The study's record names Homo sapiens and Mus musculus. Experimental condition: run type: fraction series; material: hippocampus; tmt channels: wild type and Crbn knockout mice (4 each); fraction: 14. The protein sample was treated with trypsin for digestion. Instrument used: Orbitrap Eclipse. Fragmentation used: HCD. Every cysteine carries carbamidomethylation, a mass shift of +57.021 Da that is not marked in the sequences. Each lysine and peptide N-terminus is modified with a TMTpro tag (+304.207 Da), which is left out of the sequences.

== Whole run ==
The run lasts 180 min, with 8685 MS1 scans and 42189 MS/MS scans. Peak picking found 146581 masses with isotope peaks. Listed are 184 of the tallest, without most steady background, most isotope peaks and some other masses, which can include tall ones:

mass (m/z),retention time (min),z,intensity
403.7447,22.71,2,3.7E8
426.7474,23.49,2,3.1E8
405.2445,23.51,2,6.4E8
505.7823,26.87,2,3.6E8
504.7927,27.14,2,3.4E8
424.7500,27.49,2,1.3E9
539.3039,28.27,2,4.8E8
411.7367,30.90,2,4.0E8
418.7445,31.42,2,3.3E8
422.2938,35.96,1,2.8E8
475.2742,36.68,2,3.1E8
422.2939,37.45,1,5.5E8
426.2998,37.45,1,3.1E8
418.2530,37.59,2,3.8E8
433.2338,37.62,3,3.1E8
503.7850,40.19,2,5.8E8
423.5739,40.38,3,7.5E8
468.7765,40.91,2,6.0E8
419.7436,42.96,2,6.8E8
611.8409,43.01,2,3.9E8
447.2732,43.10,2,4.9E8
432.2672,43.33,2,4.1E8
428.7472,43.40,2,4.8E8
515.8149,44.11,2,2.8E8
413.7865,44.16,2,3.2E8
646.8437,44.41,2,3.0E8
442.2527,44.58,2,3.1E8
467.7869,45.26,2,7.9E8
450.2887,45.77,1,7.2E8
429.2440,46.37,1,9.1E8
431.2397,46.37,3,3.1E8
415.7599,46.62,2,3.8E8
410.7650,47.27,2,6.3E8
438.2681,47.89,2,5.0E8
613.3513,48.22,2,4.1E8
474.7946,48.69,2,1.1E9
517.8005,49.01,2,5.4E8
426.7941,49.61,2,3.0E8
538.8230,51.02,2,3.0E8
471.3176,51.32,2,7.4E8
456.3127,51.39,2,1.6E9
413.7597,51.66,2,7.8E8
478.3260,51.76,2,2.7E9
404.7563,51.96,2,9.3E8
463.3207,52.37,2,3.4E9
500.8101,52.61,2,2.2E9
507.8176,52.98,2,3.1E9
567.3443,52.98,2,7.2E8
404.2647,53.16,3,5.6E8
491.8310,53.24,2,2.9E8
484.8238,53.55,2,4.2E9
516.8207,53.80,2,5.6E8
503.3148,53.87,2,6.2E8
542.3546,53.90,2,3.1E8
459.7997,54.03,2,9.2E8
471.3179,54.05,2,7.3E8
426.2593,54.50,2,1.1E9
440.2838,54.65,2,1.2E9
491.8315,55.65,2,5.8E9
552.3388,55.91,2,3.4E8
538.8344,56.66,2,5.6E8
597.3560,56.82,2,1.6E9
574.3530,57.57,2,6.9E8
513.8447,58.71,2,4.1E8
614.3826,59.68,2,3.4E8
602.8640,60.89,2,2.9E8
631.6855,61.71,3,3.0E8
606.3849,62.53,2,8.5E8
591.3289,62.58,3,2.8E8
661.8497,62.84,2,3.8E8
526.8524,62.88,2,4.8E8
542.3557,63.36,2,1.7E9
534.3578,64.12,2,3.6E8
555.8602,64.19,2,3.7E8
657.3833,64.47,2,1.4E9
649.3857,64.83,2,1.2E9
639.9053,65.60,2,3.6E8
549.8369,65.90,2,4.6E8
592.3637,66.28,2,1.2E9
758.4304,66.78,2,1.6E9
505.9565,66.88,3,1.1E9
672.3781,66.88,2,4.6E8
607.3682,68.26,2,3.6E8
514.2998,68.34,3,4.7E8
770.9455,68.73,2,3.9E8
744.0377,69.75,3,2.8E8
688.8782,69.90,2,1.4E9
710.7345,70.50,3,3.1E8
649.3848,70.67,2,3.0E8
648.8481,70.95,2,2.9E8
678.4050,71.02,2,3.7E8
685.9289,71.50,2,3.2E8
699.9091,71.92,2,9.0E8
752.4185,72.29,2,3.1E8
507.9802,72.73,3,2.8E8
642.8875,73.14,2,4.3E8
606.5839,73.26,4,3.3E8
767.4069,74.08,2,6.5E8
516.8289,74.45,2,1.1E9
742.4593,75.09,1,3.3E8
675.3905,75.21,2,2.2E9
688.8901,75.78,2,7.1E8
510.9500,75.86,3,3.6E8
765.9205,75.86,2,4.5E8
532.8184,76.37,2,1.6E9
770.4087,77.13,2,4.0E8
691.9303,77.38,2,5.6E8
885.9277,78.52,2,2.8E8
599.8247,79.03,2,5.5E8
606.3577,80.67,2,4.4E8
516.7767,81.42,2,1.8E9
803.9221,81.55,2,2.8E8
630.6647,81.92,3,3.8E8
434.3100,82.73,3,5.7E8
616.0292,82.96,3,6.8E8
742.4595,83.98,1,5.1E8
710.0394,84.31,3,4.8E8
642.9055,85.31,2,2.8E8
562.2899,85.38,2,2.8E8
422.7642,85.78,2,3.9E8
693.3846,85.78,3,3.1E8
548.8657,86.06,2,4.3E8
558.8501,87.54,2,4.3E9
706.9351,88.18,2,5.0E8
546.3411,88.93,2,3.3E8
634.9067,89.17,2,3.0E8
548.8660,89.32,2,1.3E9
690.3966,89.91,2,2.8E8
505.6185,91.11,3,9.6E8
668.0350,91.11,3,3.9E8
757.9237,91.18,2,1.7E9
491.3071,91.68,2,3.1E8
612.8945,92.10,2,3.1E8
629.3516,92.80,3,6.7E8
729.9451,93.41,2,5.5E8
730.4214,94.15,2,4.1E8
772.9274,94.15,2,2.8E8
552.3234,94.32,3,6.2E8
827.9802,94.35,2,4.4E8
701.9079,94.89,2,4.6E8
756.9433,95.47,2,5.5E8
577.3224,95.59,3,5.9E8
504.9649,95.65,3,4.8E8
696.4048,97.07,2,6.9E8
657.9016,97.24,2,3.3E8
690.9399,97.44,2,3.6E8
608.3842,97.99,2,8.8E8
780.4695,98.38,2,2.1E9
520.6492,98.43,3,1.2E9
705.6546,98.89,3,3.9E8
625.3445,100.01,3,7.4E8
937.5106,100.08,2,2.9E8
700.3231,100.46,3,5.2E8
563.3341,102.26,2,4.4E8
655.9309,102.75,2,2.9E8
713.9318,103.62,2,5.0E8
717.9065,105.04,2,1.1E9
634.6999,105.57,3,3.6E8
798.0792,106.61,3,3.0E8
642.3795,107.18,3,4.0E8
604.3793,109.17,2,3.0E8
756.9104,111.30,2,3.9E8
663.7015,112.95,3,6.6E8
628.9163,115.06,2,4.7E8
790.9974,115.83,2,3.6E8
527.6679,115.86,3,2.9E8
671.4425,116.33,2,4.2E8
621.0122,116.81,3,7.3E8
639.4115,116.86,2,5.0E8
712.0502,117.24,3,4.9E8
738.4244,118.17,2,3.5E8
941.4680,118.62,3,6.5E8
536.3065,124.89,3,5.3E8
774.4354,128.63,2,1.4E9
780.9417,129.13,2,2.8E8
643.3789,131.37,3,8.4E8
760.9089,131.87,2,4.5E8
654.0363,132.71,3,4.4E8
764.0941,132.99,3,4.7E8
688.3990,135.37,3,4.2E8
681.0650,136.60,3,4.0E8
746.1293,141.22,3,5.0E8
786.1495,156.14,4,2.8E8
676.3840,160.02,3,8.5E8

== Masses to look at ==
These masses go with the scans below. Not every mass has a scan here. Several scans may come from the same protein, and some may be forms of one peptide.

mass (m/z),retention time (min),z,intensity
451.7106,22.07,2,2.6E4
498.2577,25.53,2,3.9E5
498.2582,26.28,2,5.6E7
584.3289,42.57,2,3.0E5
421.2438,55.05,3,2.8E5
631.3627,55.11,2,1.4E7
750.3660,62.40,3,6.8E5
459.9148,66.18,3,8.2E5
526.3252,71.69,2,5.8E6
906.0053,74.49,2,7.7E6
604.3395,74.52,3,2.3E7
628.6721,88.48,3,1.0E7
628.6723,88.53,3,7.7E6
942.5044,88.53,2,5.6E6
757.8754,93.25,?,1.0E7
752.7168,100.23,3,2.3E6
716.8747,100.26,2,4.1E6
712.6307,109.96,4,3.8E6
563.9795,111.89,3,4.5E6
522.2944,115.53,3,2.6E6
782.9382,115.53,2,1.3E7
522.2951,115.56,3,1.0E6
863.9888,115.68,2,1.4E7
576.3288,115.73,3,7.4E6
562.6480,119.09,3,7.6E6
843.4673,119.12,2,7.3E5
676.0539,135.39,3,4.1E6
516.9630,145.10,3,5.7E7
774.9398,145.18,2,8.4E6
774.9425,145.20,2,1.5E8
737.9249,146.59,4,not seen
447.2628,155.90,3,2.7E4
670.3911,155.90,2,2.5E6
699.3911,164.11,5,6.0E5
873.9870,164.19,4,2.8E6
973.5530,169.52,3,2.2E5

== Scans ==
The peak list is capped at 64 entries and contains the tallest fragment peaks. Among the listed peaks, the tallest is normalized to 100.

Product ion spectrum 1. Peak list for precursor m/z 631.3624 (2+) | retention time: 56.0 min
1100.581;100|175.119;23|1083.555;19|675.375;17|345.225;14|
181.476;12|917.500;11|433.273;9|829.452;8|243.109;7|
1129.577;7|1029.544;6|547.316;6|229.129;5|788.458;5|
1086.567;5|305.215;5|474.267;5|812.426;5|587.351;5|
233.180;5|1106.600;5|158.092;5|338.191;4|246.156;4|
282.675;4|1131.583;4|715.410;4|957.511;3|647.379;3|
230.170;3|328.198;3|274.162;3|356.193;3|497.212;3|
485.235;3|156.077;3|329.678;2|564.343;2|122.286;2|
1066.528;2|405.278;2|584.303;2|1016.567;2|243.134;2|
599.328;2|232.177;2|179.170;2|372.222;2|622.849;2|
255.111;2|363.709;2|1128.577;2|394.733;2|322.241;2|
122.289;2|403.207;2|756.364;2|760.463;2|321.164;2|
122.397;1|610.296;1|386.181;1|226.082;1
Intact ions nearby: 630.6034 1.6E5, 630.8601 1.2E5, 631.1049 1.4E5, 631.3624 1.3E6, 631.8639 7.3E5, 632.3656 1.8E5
Match: QNQIEVAR - 99%
From: Ankyrin-1 (Ank1, Q02357)
Peak assignments: 175.12 = y1 | 675.38 = b3 | 345.23 = y3 | 917.50 = b5 | 433.27 = b1 | 829.45 = y7 | 547.32 = b2 | 229.13 = y2-NH3 | 788.46 = b4 | 305.22 = tag ion | 474.27 = y4 | 812.43 = y7-NH3 | 587.35 = y5 | 158.09 = y1-NH3 | 246.16 = y2 | 715.41 = y6 | 647.38 = a3 | 328.20 = y3-NH3 | 356.19 = internal NQI | 485.24 = internal NQIE | 405.28 = a1 | 1016.57 = b6 | 622.85 = p-NH3++ | 760.46 = a4

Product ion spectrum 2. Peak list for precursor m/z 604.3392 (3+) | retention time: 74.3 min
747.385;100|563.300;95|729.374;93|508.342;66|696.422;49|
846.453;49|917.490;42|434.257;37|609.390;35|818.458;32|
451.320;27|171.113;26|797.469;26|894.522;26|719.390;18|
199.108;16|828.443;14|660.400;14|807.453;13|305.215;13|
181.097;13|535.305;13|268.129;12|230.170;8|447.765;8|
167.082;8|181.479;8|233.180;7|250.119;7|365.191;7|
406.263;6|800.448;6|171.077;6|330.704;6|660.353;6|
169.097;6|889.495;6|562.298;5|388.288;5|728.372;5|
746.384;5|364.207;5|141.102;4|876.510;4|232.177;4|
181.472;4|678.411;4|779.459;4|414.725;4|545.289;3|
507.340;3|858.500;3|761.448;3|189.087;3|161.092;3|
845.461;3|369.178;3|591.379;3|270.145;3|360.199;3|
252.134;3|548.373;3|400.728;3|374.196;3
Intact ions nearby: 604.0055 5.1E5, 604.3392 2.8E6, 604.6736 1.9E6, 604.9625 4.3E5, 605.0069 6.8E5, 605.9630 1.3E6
Match: EEPSVAPTSTGK - 99%
From: NADH dehydrogenase [ubiquinone] 1 alpha subcomplex assembly factor 2 (Ndufaf2, Q59J78)
Peak assignments: 747.39 = b4 | 563.30 = b2 | 729.37 = b4-H2O | 508.34 = y2 | 696.42 = y4 | 846.45 = b5 | 917.49 = b6 | 434.26 = b1 | 609.39 = y3 | 818.46 = a5 | 451.32 = y1 | 171.11 = internal VA | 797.47 = y5 | 894.52 = y6 | 719.39 = a4 | 199.11 = internal PT | 828.44 = b5-H2O | 305.22 = tag ion | 181.10 = internal PT-H2O | 535.31 = a2 | 447.77 = y6++ | 406.26 = a1 | 171.08 = internal TS-H2O | 660.35 = b3 | 169.10 = internal AP | 889.50 = a6 | 141.10 = internal AP-CO | 876.51 = y6-H2O | 678.41 = y4-H2O | 779.46 = y5-H2O | 545.29 = b2-H2O | 189.09 = internal TS | 161.09 = internal TS-CO | 591.38 = y3-H2O | 270.15 = internal APT | 252.13 = internal APT-H2O

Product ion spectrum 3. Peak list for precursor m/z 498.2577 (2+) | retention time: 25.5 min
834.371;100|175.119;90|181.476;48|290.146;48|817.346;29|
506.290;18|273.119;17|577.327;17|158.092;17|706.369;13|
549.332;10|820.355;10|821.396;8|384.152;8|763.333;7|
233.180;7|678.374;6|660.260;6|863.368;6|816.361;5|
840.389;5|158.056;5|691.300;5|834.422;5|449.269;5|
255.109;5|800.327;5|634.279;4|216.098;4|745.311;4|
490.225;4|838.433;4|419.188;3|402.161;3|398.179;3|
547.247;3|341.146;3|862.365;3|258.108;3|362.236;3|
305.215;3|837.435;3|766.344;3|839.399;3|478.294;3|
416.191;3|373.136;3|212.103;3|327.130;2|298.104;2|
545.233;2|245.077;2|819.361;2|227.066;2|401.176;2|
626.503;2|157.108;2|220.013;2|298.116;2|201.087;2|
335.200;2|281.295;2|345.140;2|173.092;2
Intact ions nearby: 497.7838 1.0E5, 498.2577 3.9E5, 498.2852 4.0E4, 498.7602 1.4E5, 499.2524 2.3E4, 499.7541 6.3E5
Match: GSGAEDR - 99%
From: Ankyrin-1 (Ank1, Q02357)
Peak assignments: 175.12 = y1 | 290.15 = y2 | 506.29 = b3 | 273.12 = y2-NH3 | 577.33 = b4 | 158.09 = y1-NH3 | 706.37 = b5 | 549.33 = a4 | 821.40 = b6 | 678.37 = a5 | 449.27 = b2 | 634.28 = y6 | 216.10 = internal SGA | 490.23 = y4 | 419.19 = y3 | 402.16 = y3-NH3 | 547.25 = y5 | 258.11 = internal GAE | 362.24 = b1 | 305.22 = tag ion | 478.29 = a3 | 373.14 = internal GAED | 245.08 = internal ED | 227.07 = internal ED-H2O | 401.18 = y3-H2O | 157.11 = y1-H2O | 201.09 = internal AE | 345.14 = internal SGAE | 173.09 = internal AE-CO

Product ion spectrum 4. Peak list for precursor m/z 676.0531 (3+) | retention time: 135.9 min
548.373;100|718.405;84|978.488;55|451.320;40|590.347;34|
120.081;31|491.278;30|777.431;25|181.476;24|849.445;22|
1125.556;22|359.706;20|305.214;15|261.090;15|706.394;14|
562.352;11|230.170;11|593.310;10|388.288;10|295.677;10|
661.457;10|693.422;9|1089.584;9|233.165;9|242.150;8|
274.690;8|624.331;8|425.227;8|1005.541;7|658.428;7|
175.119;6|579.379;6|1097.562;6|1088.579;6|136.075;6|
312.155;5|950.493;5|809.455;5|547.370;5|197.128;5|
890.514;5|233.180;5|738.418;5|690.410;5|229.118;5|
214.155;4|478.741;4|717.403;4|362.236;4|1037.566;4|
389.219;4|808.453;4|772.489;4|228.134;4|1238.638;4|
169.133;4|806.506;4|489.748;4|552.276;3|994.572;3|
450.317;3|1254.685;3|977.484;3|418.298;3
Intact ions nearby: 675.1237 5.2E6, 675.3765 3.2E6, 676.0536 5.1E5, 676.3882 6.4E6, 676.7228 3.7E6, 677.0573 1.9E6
Match: no peptide assigned
Seems to contain ions of: GEVQMEFIQLPK/3 at m/z 676.39, with 451.32 = y1 | 491.28 = b2 | 548.37 = y2 | 590.35 = b3 | 661.46 = y3 | 718.41 = b4 | 849.45 = b5 | 978.49 = b6 | 1125.56 = b7 | 1238.64 = b8

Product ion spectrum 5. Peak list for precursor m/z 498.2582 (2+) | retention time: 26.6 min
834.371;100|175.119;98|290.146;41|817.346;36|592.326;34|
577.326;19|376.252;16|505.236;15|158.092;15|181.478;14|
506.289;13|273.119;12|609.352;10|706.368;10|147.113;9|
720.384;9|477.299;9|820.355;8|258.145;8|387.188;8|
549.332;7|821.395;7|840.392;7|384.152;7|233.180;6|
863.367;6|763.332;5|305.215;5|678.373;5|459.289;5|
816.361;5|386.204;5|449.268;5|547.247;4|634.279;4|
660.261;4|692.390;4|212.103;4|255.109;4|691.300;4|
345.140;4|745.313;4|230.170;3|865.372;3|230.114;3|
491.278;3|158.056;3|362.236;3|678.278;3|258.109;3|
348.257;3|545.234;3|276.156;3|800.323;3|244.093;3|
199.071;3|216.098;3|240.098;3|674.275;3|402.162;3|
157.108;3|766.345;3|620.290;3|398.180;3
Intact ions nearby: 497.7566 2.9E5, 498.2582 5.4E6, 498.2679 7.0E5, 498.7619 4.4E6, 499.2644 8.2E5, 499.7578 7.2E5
The same precursor as scan 3. Recurring here: scan 3's b3, b4, b5, b6, y1, y2, y5 and y6.
Match: GSGAEDR - 99%
From: Ankyrin-1 (Ank1, Q02357)
Peak assignments: 175.12 = y1 | 290.15 = y2 | 577.33 = b4 | 158.09 = y1-NH3 | 506.29 = b3 | 273.12 = y2-NH3 | 706.37 = b5 | 549.33 = a4 | 821.40 = b6 | 305.22 = tag ion | 678.37 = a5 | 449.27 = b2 | 547.25 = y5 | 634.28 = y6 | 345.14 = internal SGAE | 362.24 = b1 | 258.11 = internal GAE | 216.10 = internal SGA | 240.10 = internal GAE-H2O | 402.16 = y3-NH3 | 157.11 = y1-H2O

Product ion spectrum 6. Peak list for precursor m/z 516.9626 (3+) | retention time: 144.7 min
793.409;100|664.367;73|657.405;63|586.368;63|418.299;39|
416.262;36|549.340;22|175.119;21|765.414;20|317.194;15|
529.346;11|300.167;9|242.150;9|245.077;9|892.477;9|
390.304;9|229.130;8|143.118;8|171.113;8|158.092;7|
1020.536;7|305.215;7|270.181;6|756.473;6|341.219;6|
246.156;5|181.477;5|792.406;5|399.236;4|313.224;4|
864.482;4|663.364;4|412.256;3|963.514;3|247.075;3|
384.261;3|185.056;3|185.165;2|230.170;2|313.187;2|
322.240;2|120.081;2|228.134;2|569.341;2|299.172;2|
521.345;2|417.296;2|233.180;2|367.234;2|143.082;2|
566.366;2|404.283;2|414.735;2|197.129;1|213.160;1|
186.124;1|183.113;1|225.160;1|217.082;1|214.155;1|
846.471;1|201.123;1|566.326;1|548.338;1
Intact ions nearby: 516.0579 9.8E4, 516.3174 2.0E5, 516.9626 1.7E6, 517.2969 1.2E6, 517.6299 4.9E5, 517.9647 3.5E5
Match: LMDEVAGIVAAR - 99%
From: Cytosolic acyl coenzyme A thioester hydrolase (Acot7, Q91V12)
Peak assignments: 793.41 = b4 | 664.37 = b3 | 657.41 = y7 | 586.37 = y6 | 418.30 = b1 | 416.26 = y4 | 549.34 = b2 | 175.12 = y1 | 765.41 = a4 | 317.19 = y3 | 529.35 = y5 | 300.17 = y3-NH3 | 242.15 = internal AGI | 245.08 = internal DE | 892.48 = b5 | 390.30 = a1 | 229.13 = y2-NH3 | 143.12 = internal VA-CO | 171.11 = internal VA | 158.09 = y1-NH3 | 1020.54 = b7 | 305.22 = tag ion | 270.18 = internal GIV | 756.47 = y8 | 341.22 = internal VAGI | 246.16 = y2 | 399.24 = y4-NH3 | 864.48 = a5 | 963.51 = b6 | 247.08 = internal MD | 185.17 = internal IV-CO | 228.13 = internal VAG | 569.34 = y6-NH3 | 521.35 = a2 | 143.08 = internal AA | 213.16 = internal IV | 217.08 = internal DE-CO

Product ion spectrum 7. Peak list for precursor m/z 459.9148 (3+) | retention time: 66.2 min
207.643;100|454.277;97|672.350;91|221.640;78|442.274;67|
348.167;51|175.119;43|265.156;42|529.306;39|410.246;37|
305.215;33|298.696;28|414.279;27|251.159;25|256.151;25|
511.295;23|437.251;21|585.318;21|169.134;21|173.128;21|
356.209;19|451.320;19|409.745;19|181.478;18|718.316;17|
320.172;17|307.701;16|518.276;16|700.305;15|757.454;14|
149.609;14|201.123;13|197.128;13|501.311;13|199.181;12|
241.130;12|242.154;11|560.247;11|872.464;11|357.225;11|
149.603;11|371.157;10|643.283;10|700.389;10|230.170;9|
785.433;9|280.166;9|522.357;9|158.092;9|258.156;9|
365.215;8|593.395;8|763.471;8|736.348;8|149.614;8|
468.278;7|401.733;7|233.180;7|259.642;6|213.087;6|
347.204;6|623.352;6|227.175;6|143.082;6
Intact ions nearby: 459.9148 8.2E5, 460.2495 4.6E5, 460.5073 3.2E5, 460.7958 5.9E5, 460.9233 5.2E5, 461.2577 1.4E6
Match: HSISMPVM[Oxidation]R - 95%
From: Tumor protein D54 (Tpd52l2, Q9CYZ2)
Peak assignments: 454.28 = y4-CH4SO | 672.35 = y6-CH4SO | 221.64 = b1++ | 442.27 = b1 | 175.12 = y1 | 265.16 = b2++ | 529.31 = b2 | 305.22 = tag ion | 414.28 = a1 | 256.15 = b2-H2O++ | 511.30 = b2-H2O | 585.32 = y5-CH4SO | 356.21 = b4-H2O++ | 518.28 = y4 | 501.31 = a2 | 872.46 = y8-CH4SO | 357.23 = y3-CH4SO | 785.43 = y7-CH4SO | 158.09 = y1-NH3 | 258.16 = y2-CH4SO | 365.22 = b4++ | 736.35 = y6 | 259.64 = y4++

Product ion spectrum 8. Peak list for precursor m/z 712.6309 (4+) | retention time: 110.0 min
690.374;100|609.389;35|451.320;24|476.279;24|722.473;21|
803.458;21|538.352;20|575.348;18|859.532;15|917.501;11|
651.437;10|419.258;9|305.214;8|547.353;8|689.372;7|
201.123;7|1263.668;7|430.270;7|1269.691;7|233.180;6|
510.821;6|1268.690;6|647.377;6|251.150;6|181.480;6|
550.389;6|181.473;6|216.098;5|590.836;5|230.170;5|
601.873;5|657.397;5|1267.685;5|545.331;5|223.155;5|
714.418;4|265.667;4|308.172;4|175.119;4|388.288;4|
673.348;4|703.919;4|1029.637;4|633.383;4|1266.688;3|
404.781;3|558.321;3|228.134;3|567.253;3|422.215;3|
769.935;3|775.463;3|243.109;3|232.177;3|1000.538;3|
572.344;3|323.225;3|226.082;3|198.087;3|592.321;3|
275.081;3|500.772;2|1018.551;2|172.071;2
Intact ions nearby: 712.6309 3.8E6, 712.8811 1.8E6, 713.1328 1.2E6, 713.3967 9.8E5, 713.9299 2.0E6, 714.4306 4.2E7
Match: NGVDINTCNQNGLNGLHLASK - 99%
From: Ankyrin-1 (Ank1, Q02357)
Peak assignments: 690.37 = b4 | 609.39 = y3 | 451.32 = y1 | 476.28 = b2 | 722.47 = y4 | 803.46 = b5 | 538.35 = y2 | 575.35 = b3 | 859.53 = y5 | 917.50 = b6 | 419.26 = b1 | 305.21 = tag ion | 547.35 = a3 | 430.27 = y5++ | 251.15 = internal LH | 216.10 = internal NT | 657.40 = y10++ | 223.16 = internal LH-CO | 714.42 = y11++ | 308.17 = internal GLH | 673.35 = b4-NH3 | 1029.64 = y7 | 558.32 = b3-NH3 | 228.13 = internal IN | 422.22 = internal NGLH | 769.94 = y12-NH3++ | 775.46 = a5 | 243.11 = internal NQ | 1000.54 = b7-H2O | 572.34 = y8++ | 198.09 = internal NT-H2O | 275.08 = internal CN | 1018.55 = b7 | 172.07 = internal NG

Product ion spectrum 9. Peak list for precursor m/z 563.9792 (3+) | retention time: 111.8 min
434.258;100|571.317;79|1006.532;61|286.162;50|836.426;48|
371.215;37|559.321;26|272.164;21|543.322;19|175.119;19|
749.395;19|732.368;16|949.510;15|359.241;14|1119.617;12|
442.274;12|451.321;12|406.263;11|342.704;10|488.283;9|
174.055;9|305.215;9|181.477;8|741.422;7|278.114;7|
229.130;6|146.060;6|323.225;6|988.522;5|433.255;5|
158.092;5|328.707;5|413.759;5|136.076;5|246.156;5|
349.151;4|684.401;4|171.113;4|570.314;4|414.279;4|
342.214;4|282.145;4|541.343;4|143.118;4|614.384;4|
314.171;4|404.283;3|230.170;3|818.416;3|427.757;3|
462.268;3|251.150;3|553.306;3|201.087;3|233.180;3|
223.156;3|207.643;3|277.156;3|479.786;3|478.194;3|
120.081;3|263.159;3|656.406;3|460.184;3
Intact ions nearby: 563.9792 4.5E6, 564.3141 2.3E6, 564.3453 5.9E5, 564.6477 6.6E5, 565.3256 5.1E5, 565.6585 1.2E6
Match: EHLGLSW[Trp->Kynurenin]AELAR - 90%
From: Ankyrin-1 (Ank1, Q02357)
Peak assignments: 434.26 = b1 | 571.32 = b2 | 1006.53 = y9 | 286.16 = b2++ | 836.43 = y7 | 371.22 = b4++ | 559.32 = y5 | 543.32 = a2 | 175.12 = y1 | 749.40 = y6 | 732.37 = y6-NH3 | 949.51 = y8 | 359.24 = y3 | 1119.62 = y10 | 406.26 = a1 | 342.70 = b3++ | 488.28 = y4 | 305.22 = tag ion | 741.42 = b4 | 278.11 = internal SW[Trp->Kynurenin] | 229.13 = y2-NH3 | 988.52 = y9-H2O | 158.09 = y1-NH3 | 246.16 = y2 | 349.15 = internal SW[Trp->Kynurenin]A | 684.40 = b3 | 171.11 = internal LG | 342.21 = y3-NH3 | 143.12 = internal LG-CO | 314.17 = internal AEL | 818.42 = y7-H2O | 427.76 = b5++ | 462.27 = b6-H2O++ | 251.15 = internal HL | 553.31 = b2-H2O | 201.09 = internal AE | 223.16 = internal HL-CO | 277.16 = b2-H2O++ | 478.19 = internal SW[Trp->Kynurenin]AE | 656.41 = a3

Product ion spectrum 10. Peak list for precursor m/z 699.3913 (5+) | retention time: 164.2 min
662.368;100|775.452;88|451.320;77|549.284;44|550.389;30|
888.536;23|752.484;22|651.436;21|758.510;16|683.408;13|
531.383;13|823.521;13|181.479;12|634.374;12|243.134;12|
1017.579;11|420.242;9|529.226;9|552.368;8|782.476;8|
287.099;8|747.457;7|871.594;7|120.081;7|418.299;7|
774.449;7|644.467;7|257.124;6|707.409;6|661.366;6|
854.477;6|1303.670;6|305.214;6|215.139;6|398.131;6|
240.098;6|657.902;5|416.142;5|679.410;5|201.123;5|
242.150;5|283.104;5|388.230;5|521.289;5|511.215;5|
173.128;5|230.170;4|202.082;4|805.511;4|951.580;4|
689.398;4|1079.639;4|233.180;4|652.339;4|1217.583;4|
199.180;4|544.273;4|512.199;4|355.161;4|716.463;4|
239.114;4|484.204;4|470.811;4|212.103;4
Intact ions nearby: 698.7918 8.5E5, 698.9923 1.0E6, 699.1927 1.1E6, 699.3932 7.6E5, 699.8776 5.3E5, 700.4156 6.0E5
Match: DELILEGNDIELVSNSAALIQQATTVK - 99%
From: Large ribosomal subunit protein uL6 (Rpl9, P51410)
Peak assignments: 662.37 = b3 | 775.45 = b4 | 451.32 = y1 | 549.28 = b2 | 550.39 = y2 | 888.54 = b5 | 752.48 = y4 | 651.44 = y3 | 823.52 = y5 | 634.37 = a3 | 243.13 = internal EL | 1017.58 = b6 | 420.24 = b1 | 287.10 = internal GND | 747.46 = a4 | 257.12 = internal QQ | 1303.67 = b9 | 305.21 = tag ion | 215.14 = internal EL-CO | 416.14 = internal EGND | 201.12 = internal TV | 242.15 = internal IQ | 521.29 = a2 | 173.13 = internal TV-CO | 202.08 = internal SN | 805.51 = y5-H2O | 951.58 = y6 | 1079.64 = y7

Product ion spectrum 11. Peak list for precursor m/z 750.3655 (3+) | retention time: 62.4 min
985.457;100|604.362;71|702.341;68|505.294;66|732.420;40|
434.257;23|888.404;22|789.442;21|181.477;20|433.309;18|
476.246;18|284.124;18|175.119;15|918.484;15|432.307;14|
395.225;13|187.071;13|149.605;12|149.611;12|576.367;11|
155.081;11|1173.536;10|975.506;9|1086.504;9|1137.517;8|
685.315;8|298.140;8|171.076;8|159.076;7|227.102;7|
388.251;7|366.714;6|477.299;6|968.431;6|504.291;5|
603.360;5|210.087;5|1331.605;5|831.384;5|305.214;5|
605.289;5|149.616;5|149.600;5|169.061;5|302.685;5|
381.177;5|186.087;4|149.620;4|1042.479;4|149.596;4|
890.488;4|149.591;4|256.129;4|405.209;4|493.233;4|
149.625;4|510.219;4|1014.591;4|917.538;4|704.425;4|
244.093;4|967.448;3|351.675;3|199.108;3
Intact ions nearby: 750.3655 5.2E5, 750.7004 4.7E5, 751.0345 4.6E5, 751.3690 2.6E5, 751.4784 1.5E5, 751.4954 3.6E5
Match: EAVQGEGTSTPGEPEATER - 99%
From: Microtubule-associated serine/threonine-protein kinase 1 (Mast1, Q9R1L5)
Peak assignments: 985.46 = y9 | 604.36 = b3 | 702.34 = y6 | 505.29 = b2 | 732.42 = b4 | 434.26 = b1 | 888.40 = y8 | 789.44 = b5 | 476.25 = y4 | 284.12 = internal PGE | 175.12 = y1 | 918.48 = b6 | 187.07 = internal GE | 576.37 = a3 | 155.08 = internal PG | 1173.54 = y11 | 975.51 = b7 | 1086.50 = y10 | 685.32 = y6-NH3 | 298.14 = internal PEA | 159.08 = internal GT | 227.10 = internal EP | 477.30 = a2 | 968.43 = y9-NH3 | 1331.61 = y13 | 831.38 = y7 | 305.21 = tag ion | 605.29 = y5 | 169.06 = internal GE-H2O | 381.18 = internal PGEP | 186.09 = internal QG | 890.49 = a6 | 256.13 = internal TPG | 405.21 = y3 | 493.23 = y9++ | 510.22 = internal PGEPE | 704.43 = a4 | 244.09 = internal GEG | 967.45 = y9-H2O | 351.68 = y6++ | 199.11 = internal TP

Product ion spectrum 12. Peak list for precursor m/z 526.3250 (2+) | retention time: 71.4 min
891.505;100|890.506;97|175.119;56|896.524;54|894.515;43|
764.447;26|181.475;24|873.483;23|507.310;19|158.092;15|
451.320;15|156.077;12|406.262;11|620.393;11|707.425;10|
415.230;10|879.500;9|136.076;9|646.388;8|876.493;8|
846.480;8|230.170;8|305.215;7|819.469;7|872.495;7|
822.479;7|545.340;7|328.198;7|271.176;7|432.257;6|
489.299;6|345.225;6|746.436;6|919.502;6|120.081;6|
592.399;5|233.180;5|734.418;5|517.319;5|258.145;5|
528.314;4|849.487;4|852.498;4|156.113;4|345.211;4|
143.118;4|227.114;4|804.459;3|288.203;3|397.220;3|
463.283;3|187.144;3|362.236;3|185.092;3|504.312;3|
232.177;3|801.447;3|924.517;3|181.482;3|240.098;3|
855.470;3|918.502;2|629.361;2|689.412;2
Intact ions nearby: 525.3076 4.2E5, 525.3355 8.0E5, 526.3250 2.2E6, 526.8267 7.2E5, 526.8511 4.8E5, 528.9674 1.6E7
Match: TTLSGLR - 99%
From: Microtubule-associated serine/threonine-protein kinase 1 (Mast1, Q9R1L5) (or a close relative)
Peak assignments: 175.12 = y1 | 764.45 = b5 | 507.31 = b2 | 158.09 = y1-NH3 | 406.26 = b1 | 620.39 = b3 | 707.43 = b4 | 415.23 = y4-NH3 | 646.39 = y6 | 305.22 = tag ion | 545.34 = y5 | 328.20 = y3-NH3 | 271.18 = y2-NH3 | 432.26 = y4 | 489.30 = b2-H2O | 345.23 = y3 | 746.44 = b5-H2O | 592.40 = a3 | 517.32 = p-H2O++ | 258.15 = internal LSG | 528.31 = y5-NH3 | 288.20 = y2 | 629.36 = y6-NH3 | 689.41 = b4-H2O

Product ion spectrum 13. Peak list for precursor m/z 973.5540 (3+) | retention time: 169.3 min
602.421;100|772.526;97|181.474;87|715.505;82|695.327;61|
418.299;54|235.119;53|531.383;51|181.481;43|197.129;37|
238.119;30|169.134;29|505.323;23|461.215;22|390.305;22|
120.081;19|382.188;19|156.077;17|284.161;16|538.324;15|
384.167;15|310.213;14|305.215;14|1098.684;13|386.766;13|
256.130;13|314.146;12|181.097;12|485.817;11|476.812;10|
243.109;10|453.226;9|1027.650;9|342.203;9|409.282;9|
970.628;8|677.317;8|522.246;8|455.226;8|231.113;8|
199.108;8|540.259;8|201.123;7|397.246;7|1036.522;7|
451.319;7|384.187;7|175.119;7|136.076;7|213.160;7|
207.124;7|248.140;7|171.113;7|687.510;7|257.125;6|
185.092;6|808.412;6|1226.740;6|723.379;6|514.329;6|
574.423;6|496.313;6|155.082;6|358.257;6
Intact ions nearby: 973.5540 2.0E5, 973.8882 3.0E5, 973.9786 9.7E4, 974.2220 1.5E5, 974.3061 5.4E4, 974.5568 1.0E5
Match: IIALGPTGAQFLSPVIVEIPHFASH - 99%
From: Ankyrin-1 (Ank1, Q02357)
Peak assignments: 602.42 = b3 | 772.53 = b5 | 715.51 = b4 | 695.33 = y6 | 418.30 = b1 | 235.12 = internal PH | 531.38 = b2 | 197.13 = internal PV | 238.12 = internal GPT-H2O | 169.13 = internal PV-CO | 461.22 = y4 | 390.31 = a1 | 120.08 = F immonium | 382.19 = internal PHF | 156.08 = y1 | 284.16 = internal SPV | 538.32 = internal PVIVE | 310.21 = internal PVI | 305.22 = tag ion | 1098.68 = b9 | 256.13 = internal GPT | 314.15 = y3 | 181.10 = internal PT-H2O | 243.11 = y2 | 453.23 = internal PHFA | 1027.65 = b8 | 342.20 = internal IVE | 409.28 = internal PVIV | 970.63 = b7 | 677.32 = y6-H2O | 455.23 = internal PTGAQ | 231.11 = y4++ | 199.11 = internal PT | 540.26 = internal PHFAS | 201.12 = internal LS | 397.25 = internal LSPV | 1036.52 = y9 | 213.16 = internal VI | 207.12 = internal PH-CO | 171.11 = internal LG | 687.51 = a4 | 257.13 = internal GAQ | 185.09 = internal SP | 808.41 = y7 | 1226.74 = b10 | 574.42 = a3 | 155.08 = internal GP

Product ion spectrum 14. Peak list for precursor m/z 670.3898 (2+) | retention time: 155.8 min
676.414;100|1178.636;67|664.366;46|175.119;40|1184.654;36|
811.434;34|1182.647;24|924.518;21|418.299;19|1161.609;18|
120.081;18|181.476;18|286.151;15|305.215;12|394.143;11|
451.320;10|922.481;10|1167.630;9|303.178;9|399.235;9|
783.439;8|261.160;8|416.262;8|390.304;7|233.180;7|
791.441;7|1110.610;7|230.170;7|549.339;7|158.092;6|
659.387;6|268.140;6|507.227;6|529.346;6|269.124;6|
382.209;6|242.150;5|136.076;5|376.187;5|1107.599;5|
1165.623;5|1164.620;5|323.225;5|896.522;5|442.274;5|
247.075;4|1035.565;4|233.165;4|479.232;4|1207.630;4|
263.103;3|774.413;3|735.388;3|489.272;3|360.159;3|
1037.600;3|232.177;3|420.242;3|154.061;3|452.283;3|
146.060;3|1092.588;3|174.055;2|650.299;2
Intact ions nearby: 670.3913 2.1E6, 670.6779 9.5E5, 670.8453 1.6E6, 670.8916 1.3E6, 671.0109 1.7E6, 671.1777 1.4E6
Match: LMDFLLQR - 99%
From: Regulator of MON1-CCZ1 complex (Rmc1, Q8VC42)
Peak assignments: 676.41 = y5 | 664.37 = b3 | 175.12 = y1 | 811.43 = b4 | 924.52 = b5 | 418.30 = b1 | 120.08 = F immonium | 286.15 = y2-NH3 | 305.22 = tag ion | 394.14 = internal MDF | 922.48 = y7 | 303.18 = y2 | 399.24 = y3-NH3 | 783.44 = a4 | 261.16 = internal FL | 416.26 = y3 | 390.30 = a1 | 791.44 = y6 | 549.34 = b2 | 158.09 = y1-NH3 | 659.39 = y5-NH3 | 507.23 = internal MDFL | 529.35 = y4 | 242.15 = internal LQ | 376.19 = internal DFL | 896.52 = a5 | 247.08 = internal MD | 233.17 = internal FL-CO | 263.10 = internal DF | 774.41 = y6-NH3 | 489.27 = internal DFLL | 1037.60 = b6

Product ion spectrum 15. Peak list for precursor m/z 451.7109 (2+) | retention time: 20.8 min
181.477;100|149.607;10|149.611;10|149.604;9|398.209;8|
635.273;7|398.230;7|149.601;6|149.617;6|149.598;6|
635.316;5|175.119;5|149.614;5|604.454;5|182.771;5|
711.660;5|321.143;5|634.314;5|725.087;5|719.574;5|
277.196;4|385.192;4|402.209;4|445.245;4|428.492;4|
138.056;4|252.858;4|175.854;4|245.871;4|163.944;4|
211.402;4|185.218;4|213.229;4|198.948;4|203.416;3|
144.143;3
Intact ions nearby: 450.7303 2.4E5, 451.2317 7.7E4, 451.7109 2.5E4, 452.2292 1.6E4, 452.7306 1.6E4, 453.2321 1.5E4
Match: no reliable match

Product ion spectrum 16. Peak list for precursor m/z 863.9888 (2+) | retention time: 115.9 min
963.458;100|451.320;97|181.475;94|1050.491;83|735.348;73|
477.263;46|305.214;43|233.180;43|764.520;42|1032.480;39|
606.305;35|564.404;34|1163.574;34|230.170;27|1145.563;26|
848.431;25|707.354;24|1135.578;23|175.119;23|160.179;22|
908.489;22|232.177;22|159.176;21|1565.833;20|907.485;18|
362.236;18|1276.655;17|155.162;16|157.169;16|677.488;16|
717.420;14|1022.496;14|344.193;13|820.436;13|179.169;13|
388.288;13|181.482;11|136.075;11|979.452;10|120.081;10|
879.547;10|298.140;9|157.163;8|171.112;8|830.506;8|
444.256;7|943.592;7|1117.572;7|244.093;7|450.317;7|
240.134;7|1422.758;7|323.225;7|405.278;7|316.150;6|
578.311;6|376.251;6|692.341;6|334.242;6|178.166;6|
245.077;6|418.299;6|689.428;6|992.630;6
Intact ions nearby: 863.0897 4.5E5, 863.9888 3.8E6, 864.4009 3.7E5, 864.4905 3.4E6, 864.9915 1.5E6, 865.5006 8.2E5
Match: GDEELDSLIK - 99%
From: Histone H2A.Z (H2az1, P0C0S6) (or a close relative)
Peak assignments: 963.46 = b6 | 451.32 = y1 | 1050.49 = b7 | 735.35 = b4 | 477.26 = b2 | 305.21 = tag ion | 764.52 = y4 | 1032.48 = b7-H2O | 606.31 = b3 | 564.40 = y2 | 1163.57 = b8 | 1145.56 = b8-H2O | 848.43 = b5 | 707.35 = a4 | 1135.58 = a8 | 362.24 = b1 | 1276.66 = b9 | 677.49 = y3 | 1022.50 = a7 | 820.44 = a5 | 879.55 = y5 | 298.14 = internal LDS-H2O | 316.15 = internal LDS | 578.31 = a3 | 334.24 = a1 | 245.08 = internal DE | 992.63 = y6

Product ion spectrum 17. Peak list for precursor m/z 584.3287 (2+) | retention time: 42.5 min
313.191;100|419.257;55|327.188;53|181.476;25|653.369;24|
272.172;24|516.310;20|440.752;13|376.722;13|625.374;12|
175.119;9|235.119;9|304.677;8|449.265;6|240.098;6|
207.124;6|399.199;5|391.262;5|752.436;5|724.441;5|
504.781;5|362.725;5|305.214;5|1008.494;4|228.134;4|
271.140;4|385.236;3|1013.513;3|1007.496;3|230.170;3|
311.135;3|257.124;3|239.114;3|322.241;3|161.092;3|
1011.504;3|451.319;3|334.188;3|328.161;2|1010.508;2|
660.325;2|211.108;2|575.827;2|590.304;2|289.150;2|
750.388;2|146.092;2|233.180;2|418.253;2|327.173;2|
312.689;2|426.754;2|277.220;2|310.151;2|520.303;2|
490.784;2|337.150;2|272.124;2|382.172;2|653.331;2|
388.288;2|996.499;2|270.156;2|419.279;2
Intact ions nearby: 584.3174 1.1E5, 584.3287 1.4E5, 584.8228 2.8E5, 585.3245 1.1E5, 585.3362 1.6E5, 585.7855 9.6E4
Match: no peptide assigned

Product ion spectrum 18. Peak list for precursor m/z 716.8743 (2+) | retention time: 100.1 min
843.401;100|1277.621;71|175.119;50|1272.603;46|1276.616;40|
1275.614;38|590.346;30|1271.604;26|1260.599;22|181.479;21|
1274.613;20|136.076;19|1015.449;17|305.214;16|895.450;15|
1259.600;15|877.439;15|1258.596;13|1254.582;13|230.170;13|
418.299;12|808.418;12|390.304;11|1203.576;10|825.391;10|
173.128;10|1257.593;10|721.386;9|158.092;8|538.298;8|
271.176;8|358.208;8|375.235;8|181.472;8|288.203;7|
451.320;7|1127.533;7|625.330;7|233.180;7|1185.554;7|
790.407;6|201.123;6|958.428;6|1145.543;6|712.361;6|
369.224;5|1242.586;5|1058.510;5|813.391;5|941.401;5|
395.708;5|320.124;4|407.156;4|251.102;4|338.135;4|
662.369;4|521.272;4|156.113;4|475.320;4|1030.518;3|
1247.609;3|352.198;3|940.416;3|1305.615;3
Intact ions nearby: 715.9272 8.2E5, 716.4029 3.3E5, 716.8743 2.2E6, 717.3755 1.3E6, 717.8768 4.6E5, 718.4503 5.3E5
Match: LGDMSSYSIR - 99%
From: Tumor protein D54 (Tpd52l2, Q9CYZ2)
Peak assignments: 843.40 = y7 | 175.12 = y1 | 590.35 = b3 | 136.08 = Y immonium | 1015.45 = y9 | 305.21 = tag ion | 895.45 = b6 | 877.44 = b6-H2O | 418.30 = b1 | 808.42 = b5 | 390.30 = a1 | 825.39 = y7-H2O | 173.13 = internal SI-CO | 721.39 = b4 | 158.09 = y1-NH3 | 538.30 = y4 | 271.18 = y2-NH3 | 358.21 = y3-NH3 | 375.24 = y3 | 288.20 = y2 | 1127.53 = b8-H2O | 625.33 = y5 | 790.41 = b5-H2O | 201.12 = internal SI | 958.43 = y8 | 1145.54 = b8 | 712.36 = y6 | 1058.51 = b7 | 941.40 = y8-NH3 | 320.12 = internal SSY-H2O | 251.10 = internal SY | 338.14 = internal SSY | 521.27 = y4-NH3 | 475.32 = b2 | 1030.52 = a7 | 940.42 = y8-H2O

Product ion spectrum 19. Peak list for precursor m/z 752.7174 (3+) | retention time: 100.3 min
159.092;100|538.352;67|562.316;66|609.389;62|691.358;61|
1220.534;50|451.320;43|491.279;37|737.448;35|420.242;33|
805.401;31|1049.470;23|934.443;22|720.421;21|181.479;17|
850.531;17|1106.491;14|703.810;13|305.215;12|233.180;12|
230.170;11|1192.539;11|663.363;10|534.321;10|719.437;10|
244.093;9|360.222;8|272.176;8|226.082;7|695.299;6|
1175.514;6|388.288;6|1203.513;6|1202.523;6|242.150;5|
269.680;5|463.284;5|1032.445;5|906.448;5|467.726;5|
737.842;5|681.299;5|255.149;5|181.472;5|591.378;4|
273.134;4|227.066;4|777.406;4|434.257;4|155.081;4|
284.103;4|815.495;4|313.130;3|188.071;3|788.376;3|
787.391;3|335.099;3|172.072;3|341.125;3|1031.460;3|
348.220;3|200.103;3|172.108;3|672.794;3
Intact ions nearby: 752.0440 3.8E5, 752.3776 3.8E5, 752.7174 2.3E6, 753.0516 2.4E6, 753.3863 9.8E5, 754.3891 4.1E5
Match: DAAENEDGNWLQASK - 99%
From: Tetratricopeptide repeat protein 33 (Ttc33, Q9D6K7)
Peak assignments: 159.09 = W immonium | 538.35 = y2 | 562.32 = b3 | 609.39 = y3 | 691.36 = b4 | 1220.53 = b9 | 451.32 = y1 | 491.28 = b2 | 737.45 = y4 | 420.24 = b1 | 805.40 = b5 | 1049.47 = b7 | 934.44 = b6 | 720.42 = y4-NH3 | 850.53 = y5 | 1106.49 = b8 | 305.22 = tag ion | 1192.54 = a9 | 663.36 = a4 | 534.32 = a3 | 719.44 = y4-H2O | 244.09 = internal EN | 360.22 = y4-H2O++ | 226.08 = internal EN-H2O | 1203.51 = b9-NH3 | 1202.52 = b9-H2O | 242.15 = internal LQ | 269.68 = y2++ | 463.28 = a2 | 1032.45 = b7-NH3 | 906.45 = a6 | 591.38 = y3-H2O | 777.41 = a5 | 788.38 = b5-NH3 | 787.39 = b5-H2O | 172.07 = internal GN | 1031.46 = b7-H2O | 200.10 = internal QA | 172.11 = internal QA-CO

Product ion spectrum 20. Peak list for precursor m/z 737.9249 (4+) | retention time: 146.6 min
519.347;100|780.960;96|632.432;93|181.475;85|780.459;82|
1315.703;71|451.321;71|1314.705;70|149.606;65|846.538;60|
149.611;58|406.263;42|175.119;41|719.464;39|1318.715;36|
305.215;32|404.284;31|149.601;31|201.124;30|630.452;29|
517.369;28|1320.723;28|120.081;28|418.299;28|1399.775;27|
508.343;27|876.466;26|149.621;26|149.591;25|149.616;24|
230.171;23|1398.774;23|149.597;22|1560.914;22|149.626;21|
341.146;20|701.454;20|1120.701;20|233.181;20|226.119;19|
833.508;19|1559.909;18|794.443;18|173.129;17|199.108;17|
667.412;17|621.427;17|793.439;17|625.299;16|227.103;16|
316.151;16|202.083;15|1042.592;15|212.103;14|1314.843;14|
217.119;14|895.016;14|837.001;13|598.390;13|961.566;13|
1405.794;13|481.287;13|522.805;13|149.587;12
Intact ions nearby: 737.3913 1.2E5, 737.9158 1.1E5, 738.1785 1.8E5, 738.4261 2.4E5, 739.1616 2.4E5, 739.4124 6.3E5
Match: TILSNQTVDIPENVEITLKGR - 99%
From: Large ribosomal subunit protein uL6 (Rpl9, P51410)
Peak assignments: 519.35 = b2 | 780.96 = y11++ iso1 | 632.43 = b3 | 780.46 = y11++ | 406.26 = b1 | 175.12 = y1 | 719.46 = b4 | 305.22 = tag ion | 1560.91 = y11 iso1 | 341.15 = internal PEN | 701.45 = b4-H2O | 1120.70 = y7 | 833.51 = b5 | 1559.91 = y11 | 667.41 = y9++ | 316.15 = internal TVD | 837.00 = y12++ | 961.57 = b6

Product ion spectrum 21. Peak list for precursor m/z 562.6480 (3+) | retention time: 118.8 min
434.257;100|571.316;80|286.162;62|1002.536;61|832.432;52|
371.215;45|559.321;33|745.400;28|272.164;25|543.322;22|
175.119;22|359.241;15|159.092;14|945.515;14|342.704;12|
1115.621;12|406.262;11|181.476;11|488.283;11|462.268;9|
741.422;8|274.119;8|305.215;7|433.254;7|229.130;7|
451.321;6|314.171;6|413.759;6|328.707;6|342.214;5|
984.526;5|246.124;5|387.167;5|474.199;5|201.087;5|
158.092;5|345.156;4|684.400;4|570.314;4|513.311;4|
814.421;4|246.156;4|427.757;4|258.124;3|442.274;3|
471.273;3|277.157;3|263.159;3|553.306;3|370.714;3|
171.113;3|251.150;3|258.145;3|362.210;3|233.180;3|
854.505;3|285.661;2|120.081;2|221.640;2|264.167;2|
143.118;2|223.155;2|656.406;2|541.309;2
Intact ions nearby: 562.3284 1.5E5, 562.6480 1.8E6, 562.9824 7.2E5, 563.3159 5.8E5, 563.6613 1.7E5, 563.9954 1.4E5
Relative to scan 9, the neutral mass is about 3.99 Da lighter. Recurring here: scan 9's b4, b4++, b5++, y1, y2, y3, y4 and y5. Shifted by that mass: scan 9's y6 to 745.40, y7 to 832.43, y8 to 945.52, y9 to 1002.54, y10 to 1115.62.
Match: EHLGLSWAELAR - 99%
From: Ankyrin-1 (Ank1, Q02357)
Peak assignments: 434.26 = b1 | 571.32 = b2 | 286.16 = b2++ | 1002.54 = y9 | 832.43 = y7 | 371.22 = b4++ | 559.32 = y5 | 745.40 = y6 | 543.32 = a2 | 175.12 = y1 | 359.24 = y3 | 159.09 = W immonium | 945.52 = y8 | 342.70 = b3++ | 1115.62 = y10 | 406.26 = a1 | 488.28 = y4 | 462.27 = b6-H2O++ | 741.42 = b4 | 274.12 = internal SW | 305.22 = tag ion | 229.13 = y2-NH3 | 314.17 = internal AEL | 342.21 = y3-NH3 | 984.53 = y9-H2O | 246.12 = internal SW-CO | 387.17 = internal WAE | 474.20 = internal SWAE | 201.09 = internal AE | 158.09 = y1-NH3 | 345.16 = internal SWA | 684.40 = b3 | 814.42 = y7-H2O | 246.16 = y2 | 427.76 = b5++ | 258.12 = internal WA | 471.27 = b6++ | 277.16 = b2-H2O++ | 553.31 = b2-H2O | 171.11 = internal LG | 251.15 = internal HL | 258.15 = internal GLS | 362.21 = b4-H2O++ | 854.51 = b5 | 143.12 = internal LG-CO | 223.16 = internal HL-CO | 656.41 = a3 | 541.31 = y5-H2O

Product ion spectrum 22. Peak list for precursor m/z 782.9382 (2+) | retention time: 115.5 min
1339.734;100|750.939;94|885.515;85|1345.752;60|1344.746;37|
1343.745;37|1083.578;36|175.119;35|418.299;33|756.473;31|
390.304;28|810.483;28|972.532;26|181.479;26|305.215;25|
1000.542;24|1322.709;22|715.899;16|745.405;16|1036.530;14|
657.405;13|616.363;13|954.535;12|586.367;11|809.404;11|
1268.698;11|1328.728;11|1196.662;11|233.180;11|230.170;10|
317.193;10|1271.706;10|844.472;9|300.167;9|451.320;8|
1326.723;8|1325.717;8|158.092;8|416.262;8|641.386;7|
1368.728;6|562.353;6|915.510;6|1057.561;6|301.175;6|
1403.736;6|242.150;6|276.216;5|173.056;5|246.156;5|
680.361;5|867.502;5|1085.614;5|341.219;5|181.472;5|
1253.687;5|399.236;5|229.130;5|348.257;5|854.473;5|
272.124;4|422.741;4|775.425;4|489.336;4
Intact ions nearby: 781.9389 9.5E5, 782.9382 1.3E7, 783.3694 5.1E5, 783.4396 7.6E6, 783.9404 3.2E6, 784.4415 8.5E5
Compared with scan 6, the neutral mass is about 16.00 Da heavier. Shared peaks include that scan's b1, y1, y2, y3, y4, y6, y7 and y8. Shifted by that mass: that scan's b3 to 680.36, b4 to 809.40, b7 to 1036.53.
Match: LM[Oxidation]DEVAGIVAAR - 99%
From: Cytosolic acyl coenzyme A thioester hydrolase (Acot7, Q91V12)
Peak assignments: 750.94 = p-CH4SO++ | 885.52 = y9 | 1083.58 = y11-CH4SO | 175.12 = y1 | 418.30 = b1 | 756.47 = y8 | 390.30 = a1 | 972.53 = b7-CH4SO | 305.22 = tag ion | 1000.54 = y10 | 745.41 = b4-CH4SO | 1036.53 = b7 | 657.41 = y7 | 616.36 = b3-CH4SO | 586.37 = y6 | 809.40 = b4 | 317.19 = y3 | 844.47 = b5-CH4SO | 300.17 = y3-NH3 | 158.09 = y1-NH3 | 416.26 = y4 | 915.51 = b6-CH4SO | 242.15 = internal AGI | 246.16 = y2 | 680.36 = b3 | 867.50 = y9-H2O | 1085.61 = b8-CH4SO | 341.22 = internal VAGI | 399.24 = y4-NH3 | 229.13 = y2-NH3

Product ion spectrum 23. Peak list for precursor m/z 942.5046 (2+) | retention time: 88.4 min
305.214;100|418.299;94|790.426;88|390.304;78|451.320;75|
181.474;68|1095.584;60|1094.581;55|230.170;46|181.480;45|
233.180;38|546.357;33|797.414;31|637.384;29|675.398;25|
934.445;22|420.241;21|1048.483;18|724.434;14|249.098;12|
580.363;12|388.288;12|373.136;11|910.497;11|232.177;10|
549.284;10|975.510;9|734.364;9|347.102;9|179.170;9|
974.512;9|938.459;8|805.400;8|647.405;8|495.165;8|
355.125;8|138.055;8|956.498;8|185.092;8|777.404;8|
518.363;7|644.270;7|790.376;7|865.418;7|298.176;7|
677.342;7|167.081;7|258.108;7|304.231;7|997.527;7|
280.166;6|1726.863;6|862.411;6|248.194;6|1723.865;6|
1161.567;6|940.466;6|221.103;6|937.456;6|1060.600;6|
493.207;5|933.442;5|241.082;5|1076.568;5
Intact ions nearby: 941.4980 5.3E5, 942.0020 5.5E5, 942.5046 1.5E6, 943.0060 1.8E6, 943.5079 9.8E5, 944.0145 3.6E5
Match: IQEDPSLCGEK - 99%
From: COMM domain-containing protein 9 (Commd9, Q8K2Q0)
Peak assignments: 305.21 = tag ion | 418.30 = b1 | 790.43 = b4 | 390.30 = a1 | 451.32 = y1 | 1095.58 = y7 iso1 | 1094.58 = y7 | 546.36 = b2 | 797.41 = y4 | 637.38 = y3 | 675.40 = b3 | 580.36 = y2 | 373.14 = internal QED | 910.50 = y5 | 975.51 = b6 iso1 | 347.10 = internal CGE | 974.51 = b6 | 647.41 = a3 | 355.13 = internal QED-H2O | 956.50 = b6-H2O | 185.09 = internal PS | 518.36 = a2 | 644.27 = internal PSLCGE | 298.18 = internal PSL | 167.08 = internal PS-H2O | 258.11 = internal QE | 997.53 = y6 | 280.17 = internal PSL-H2O | 1076.57 = y7-H2O

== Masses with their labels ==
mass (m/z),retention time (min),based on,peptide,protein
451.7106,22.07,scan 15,unknown,-
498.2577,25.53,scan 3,GSGAEDR,Ank1
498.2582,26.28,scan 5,GSGAEDR,Ank1
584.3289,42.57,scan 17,unknown,-
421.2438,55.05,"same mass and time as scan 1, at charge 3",QNQIEVAR,Ank1
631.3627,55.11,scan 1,QNQIEVAR,Ank1
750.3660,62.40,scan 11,EAVQGEGTSTPGEPEATER,Mast1
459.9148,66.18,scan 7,HSISMPVM[Oxidation]R,Tpd52l2
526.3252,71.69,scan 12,TTLSGLR,Mast1 (or a close relative)
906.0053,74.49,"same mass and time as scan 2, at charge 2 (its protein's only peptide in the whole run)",EEPSVAPTSTGK,Ndufaf2 (rests on one peptide)
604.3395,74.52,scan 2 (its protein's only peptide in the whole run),EEPSVAPTSTGK,Ndufaf2 (rests on one peptide)
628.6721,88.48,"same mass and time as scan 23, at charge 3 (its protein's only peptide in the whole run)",IQEDPSLCGEK,Commd9 (rests on one peptide)
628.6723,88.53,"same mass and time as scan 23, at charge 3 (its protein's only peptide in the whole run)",IQEDPSLCGEK,Commd9 (rests on one peptide)
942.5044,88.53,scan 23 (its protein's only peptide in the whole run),IQEDPSLCGEK,Commd9 (rests on one peptide)
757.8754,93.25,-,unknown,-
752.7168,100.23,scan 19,DAAENEDGNWLQASK,Ttc33
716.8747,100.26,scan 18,LGDMSSYSIR,Tpd52l2
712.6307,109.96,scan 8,NGVDINTCNQNGLNGLHLASK,Ank1
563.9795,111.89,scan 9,EHLGLSW[Trp->Kynurenin]AELAR,Ank1
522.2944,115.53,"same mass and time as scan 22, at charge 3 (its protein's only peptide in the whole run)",LM[Oxidation]DEVAGIVAAR,Acot7 (rests on one peptide)
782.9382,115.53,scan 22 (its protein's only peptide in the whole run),LM[Oxidation]DEVAGIVAAR,Acot7 (rests on one peptide)
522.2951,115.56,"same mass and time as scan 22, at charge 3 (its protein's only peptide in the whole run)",LM[Oxidation]DEVAGIVAAR,Acot7 (rests on one peptide)
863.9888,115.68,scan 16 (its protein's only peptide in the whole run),GDEELDSLIK,H2az1 (or a close relative) (rests on one peptide)
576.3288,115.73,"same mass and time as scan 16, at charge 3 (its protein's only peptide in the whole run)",GDEELDSLIK,H2az1 (or a close relative) (rests on one peptide)
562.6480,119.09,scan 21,EHLGLSWAELAR,Ank1
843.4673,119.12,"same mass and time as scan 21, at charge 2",EHLGLSWAELAR,Ank1
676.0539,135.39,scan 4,unknown,-
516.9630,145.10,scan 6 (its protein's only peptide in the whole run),LMDEVAGIVAAR,Acot7 (rests on one peptide)
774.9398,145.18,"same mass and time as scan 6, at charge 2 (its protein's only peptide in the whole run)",LMDEVAGIVAAR,Acot7 (rests on one peptide)
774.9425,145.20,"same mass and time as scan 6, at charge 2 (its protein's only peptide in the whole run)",LMDEVAGIVAAR,Acot7 (rests on one peptide)
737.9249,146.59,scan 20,TILSNQTVDIPENVEITLKGR,Rpl9
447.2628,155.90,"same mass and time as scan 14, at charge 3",LMDFLLQR,Rmc1
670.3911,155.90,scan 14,LMDFLLQR,Rmc1
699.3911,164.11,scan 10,DELILEGNDIELVSNSAALIQQATTVK,Rpl9
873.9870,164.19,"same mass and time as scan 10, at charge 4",DELILEGNDIELVSNSAALIQQATTVK,Rpl9
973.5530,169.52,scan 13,IIALGPTGAQFLSPVIVEIPHFASH,Ank1

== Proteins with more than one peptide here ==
- Scans 1, 3, 5, 8, 9, 13 and 21: 5 peptides of Ankyrin-1 (Ank1, Q02357). These scans cover residues 30-50, 608-615, 971-995, 1365-1371 and 1408-1419 of its 1862 residues.
- Scans 7 and 18: 2 peptides of Tumor protein D54 (Tpd52l2, Q9CYZ2). These scans cover residues 155-173 of its 220 residues.
- Scans 10 and 20: 2 peptides of Large ribosomal subunit protein uL6 (Rpl9, P51410). These scans cover residues 3-23 and 142-168 of its 192 residues.
- Scans 11 and 12: 2 peptides of Microtubule-associated serine/threonine-protein kinase 1 (Mast1, Q9R1L5). These scans cover residues 842-860 and 1490-1496 of its 1570 residues. 1 of the peptides could also come from a close relative.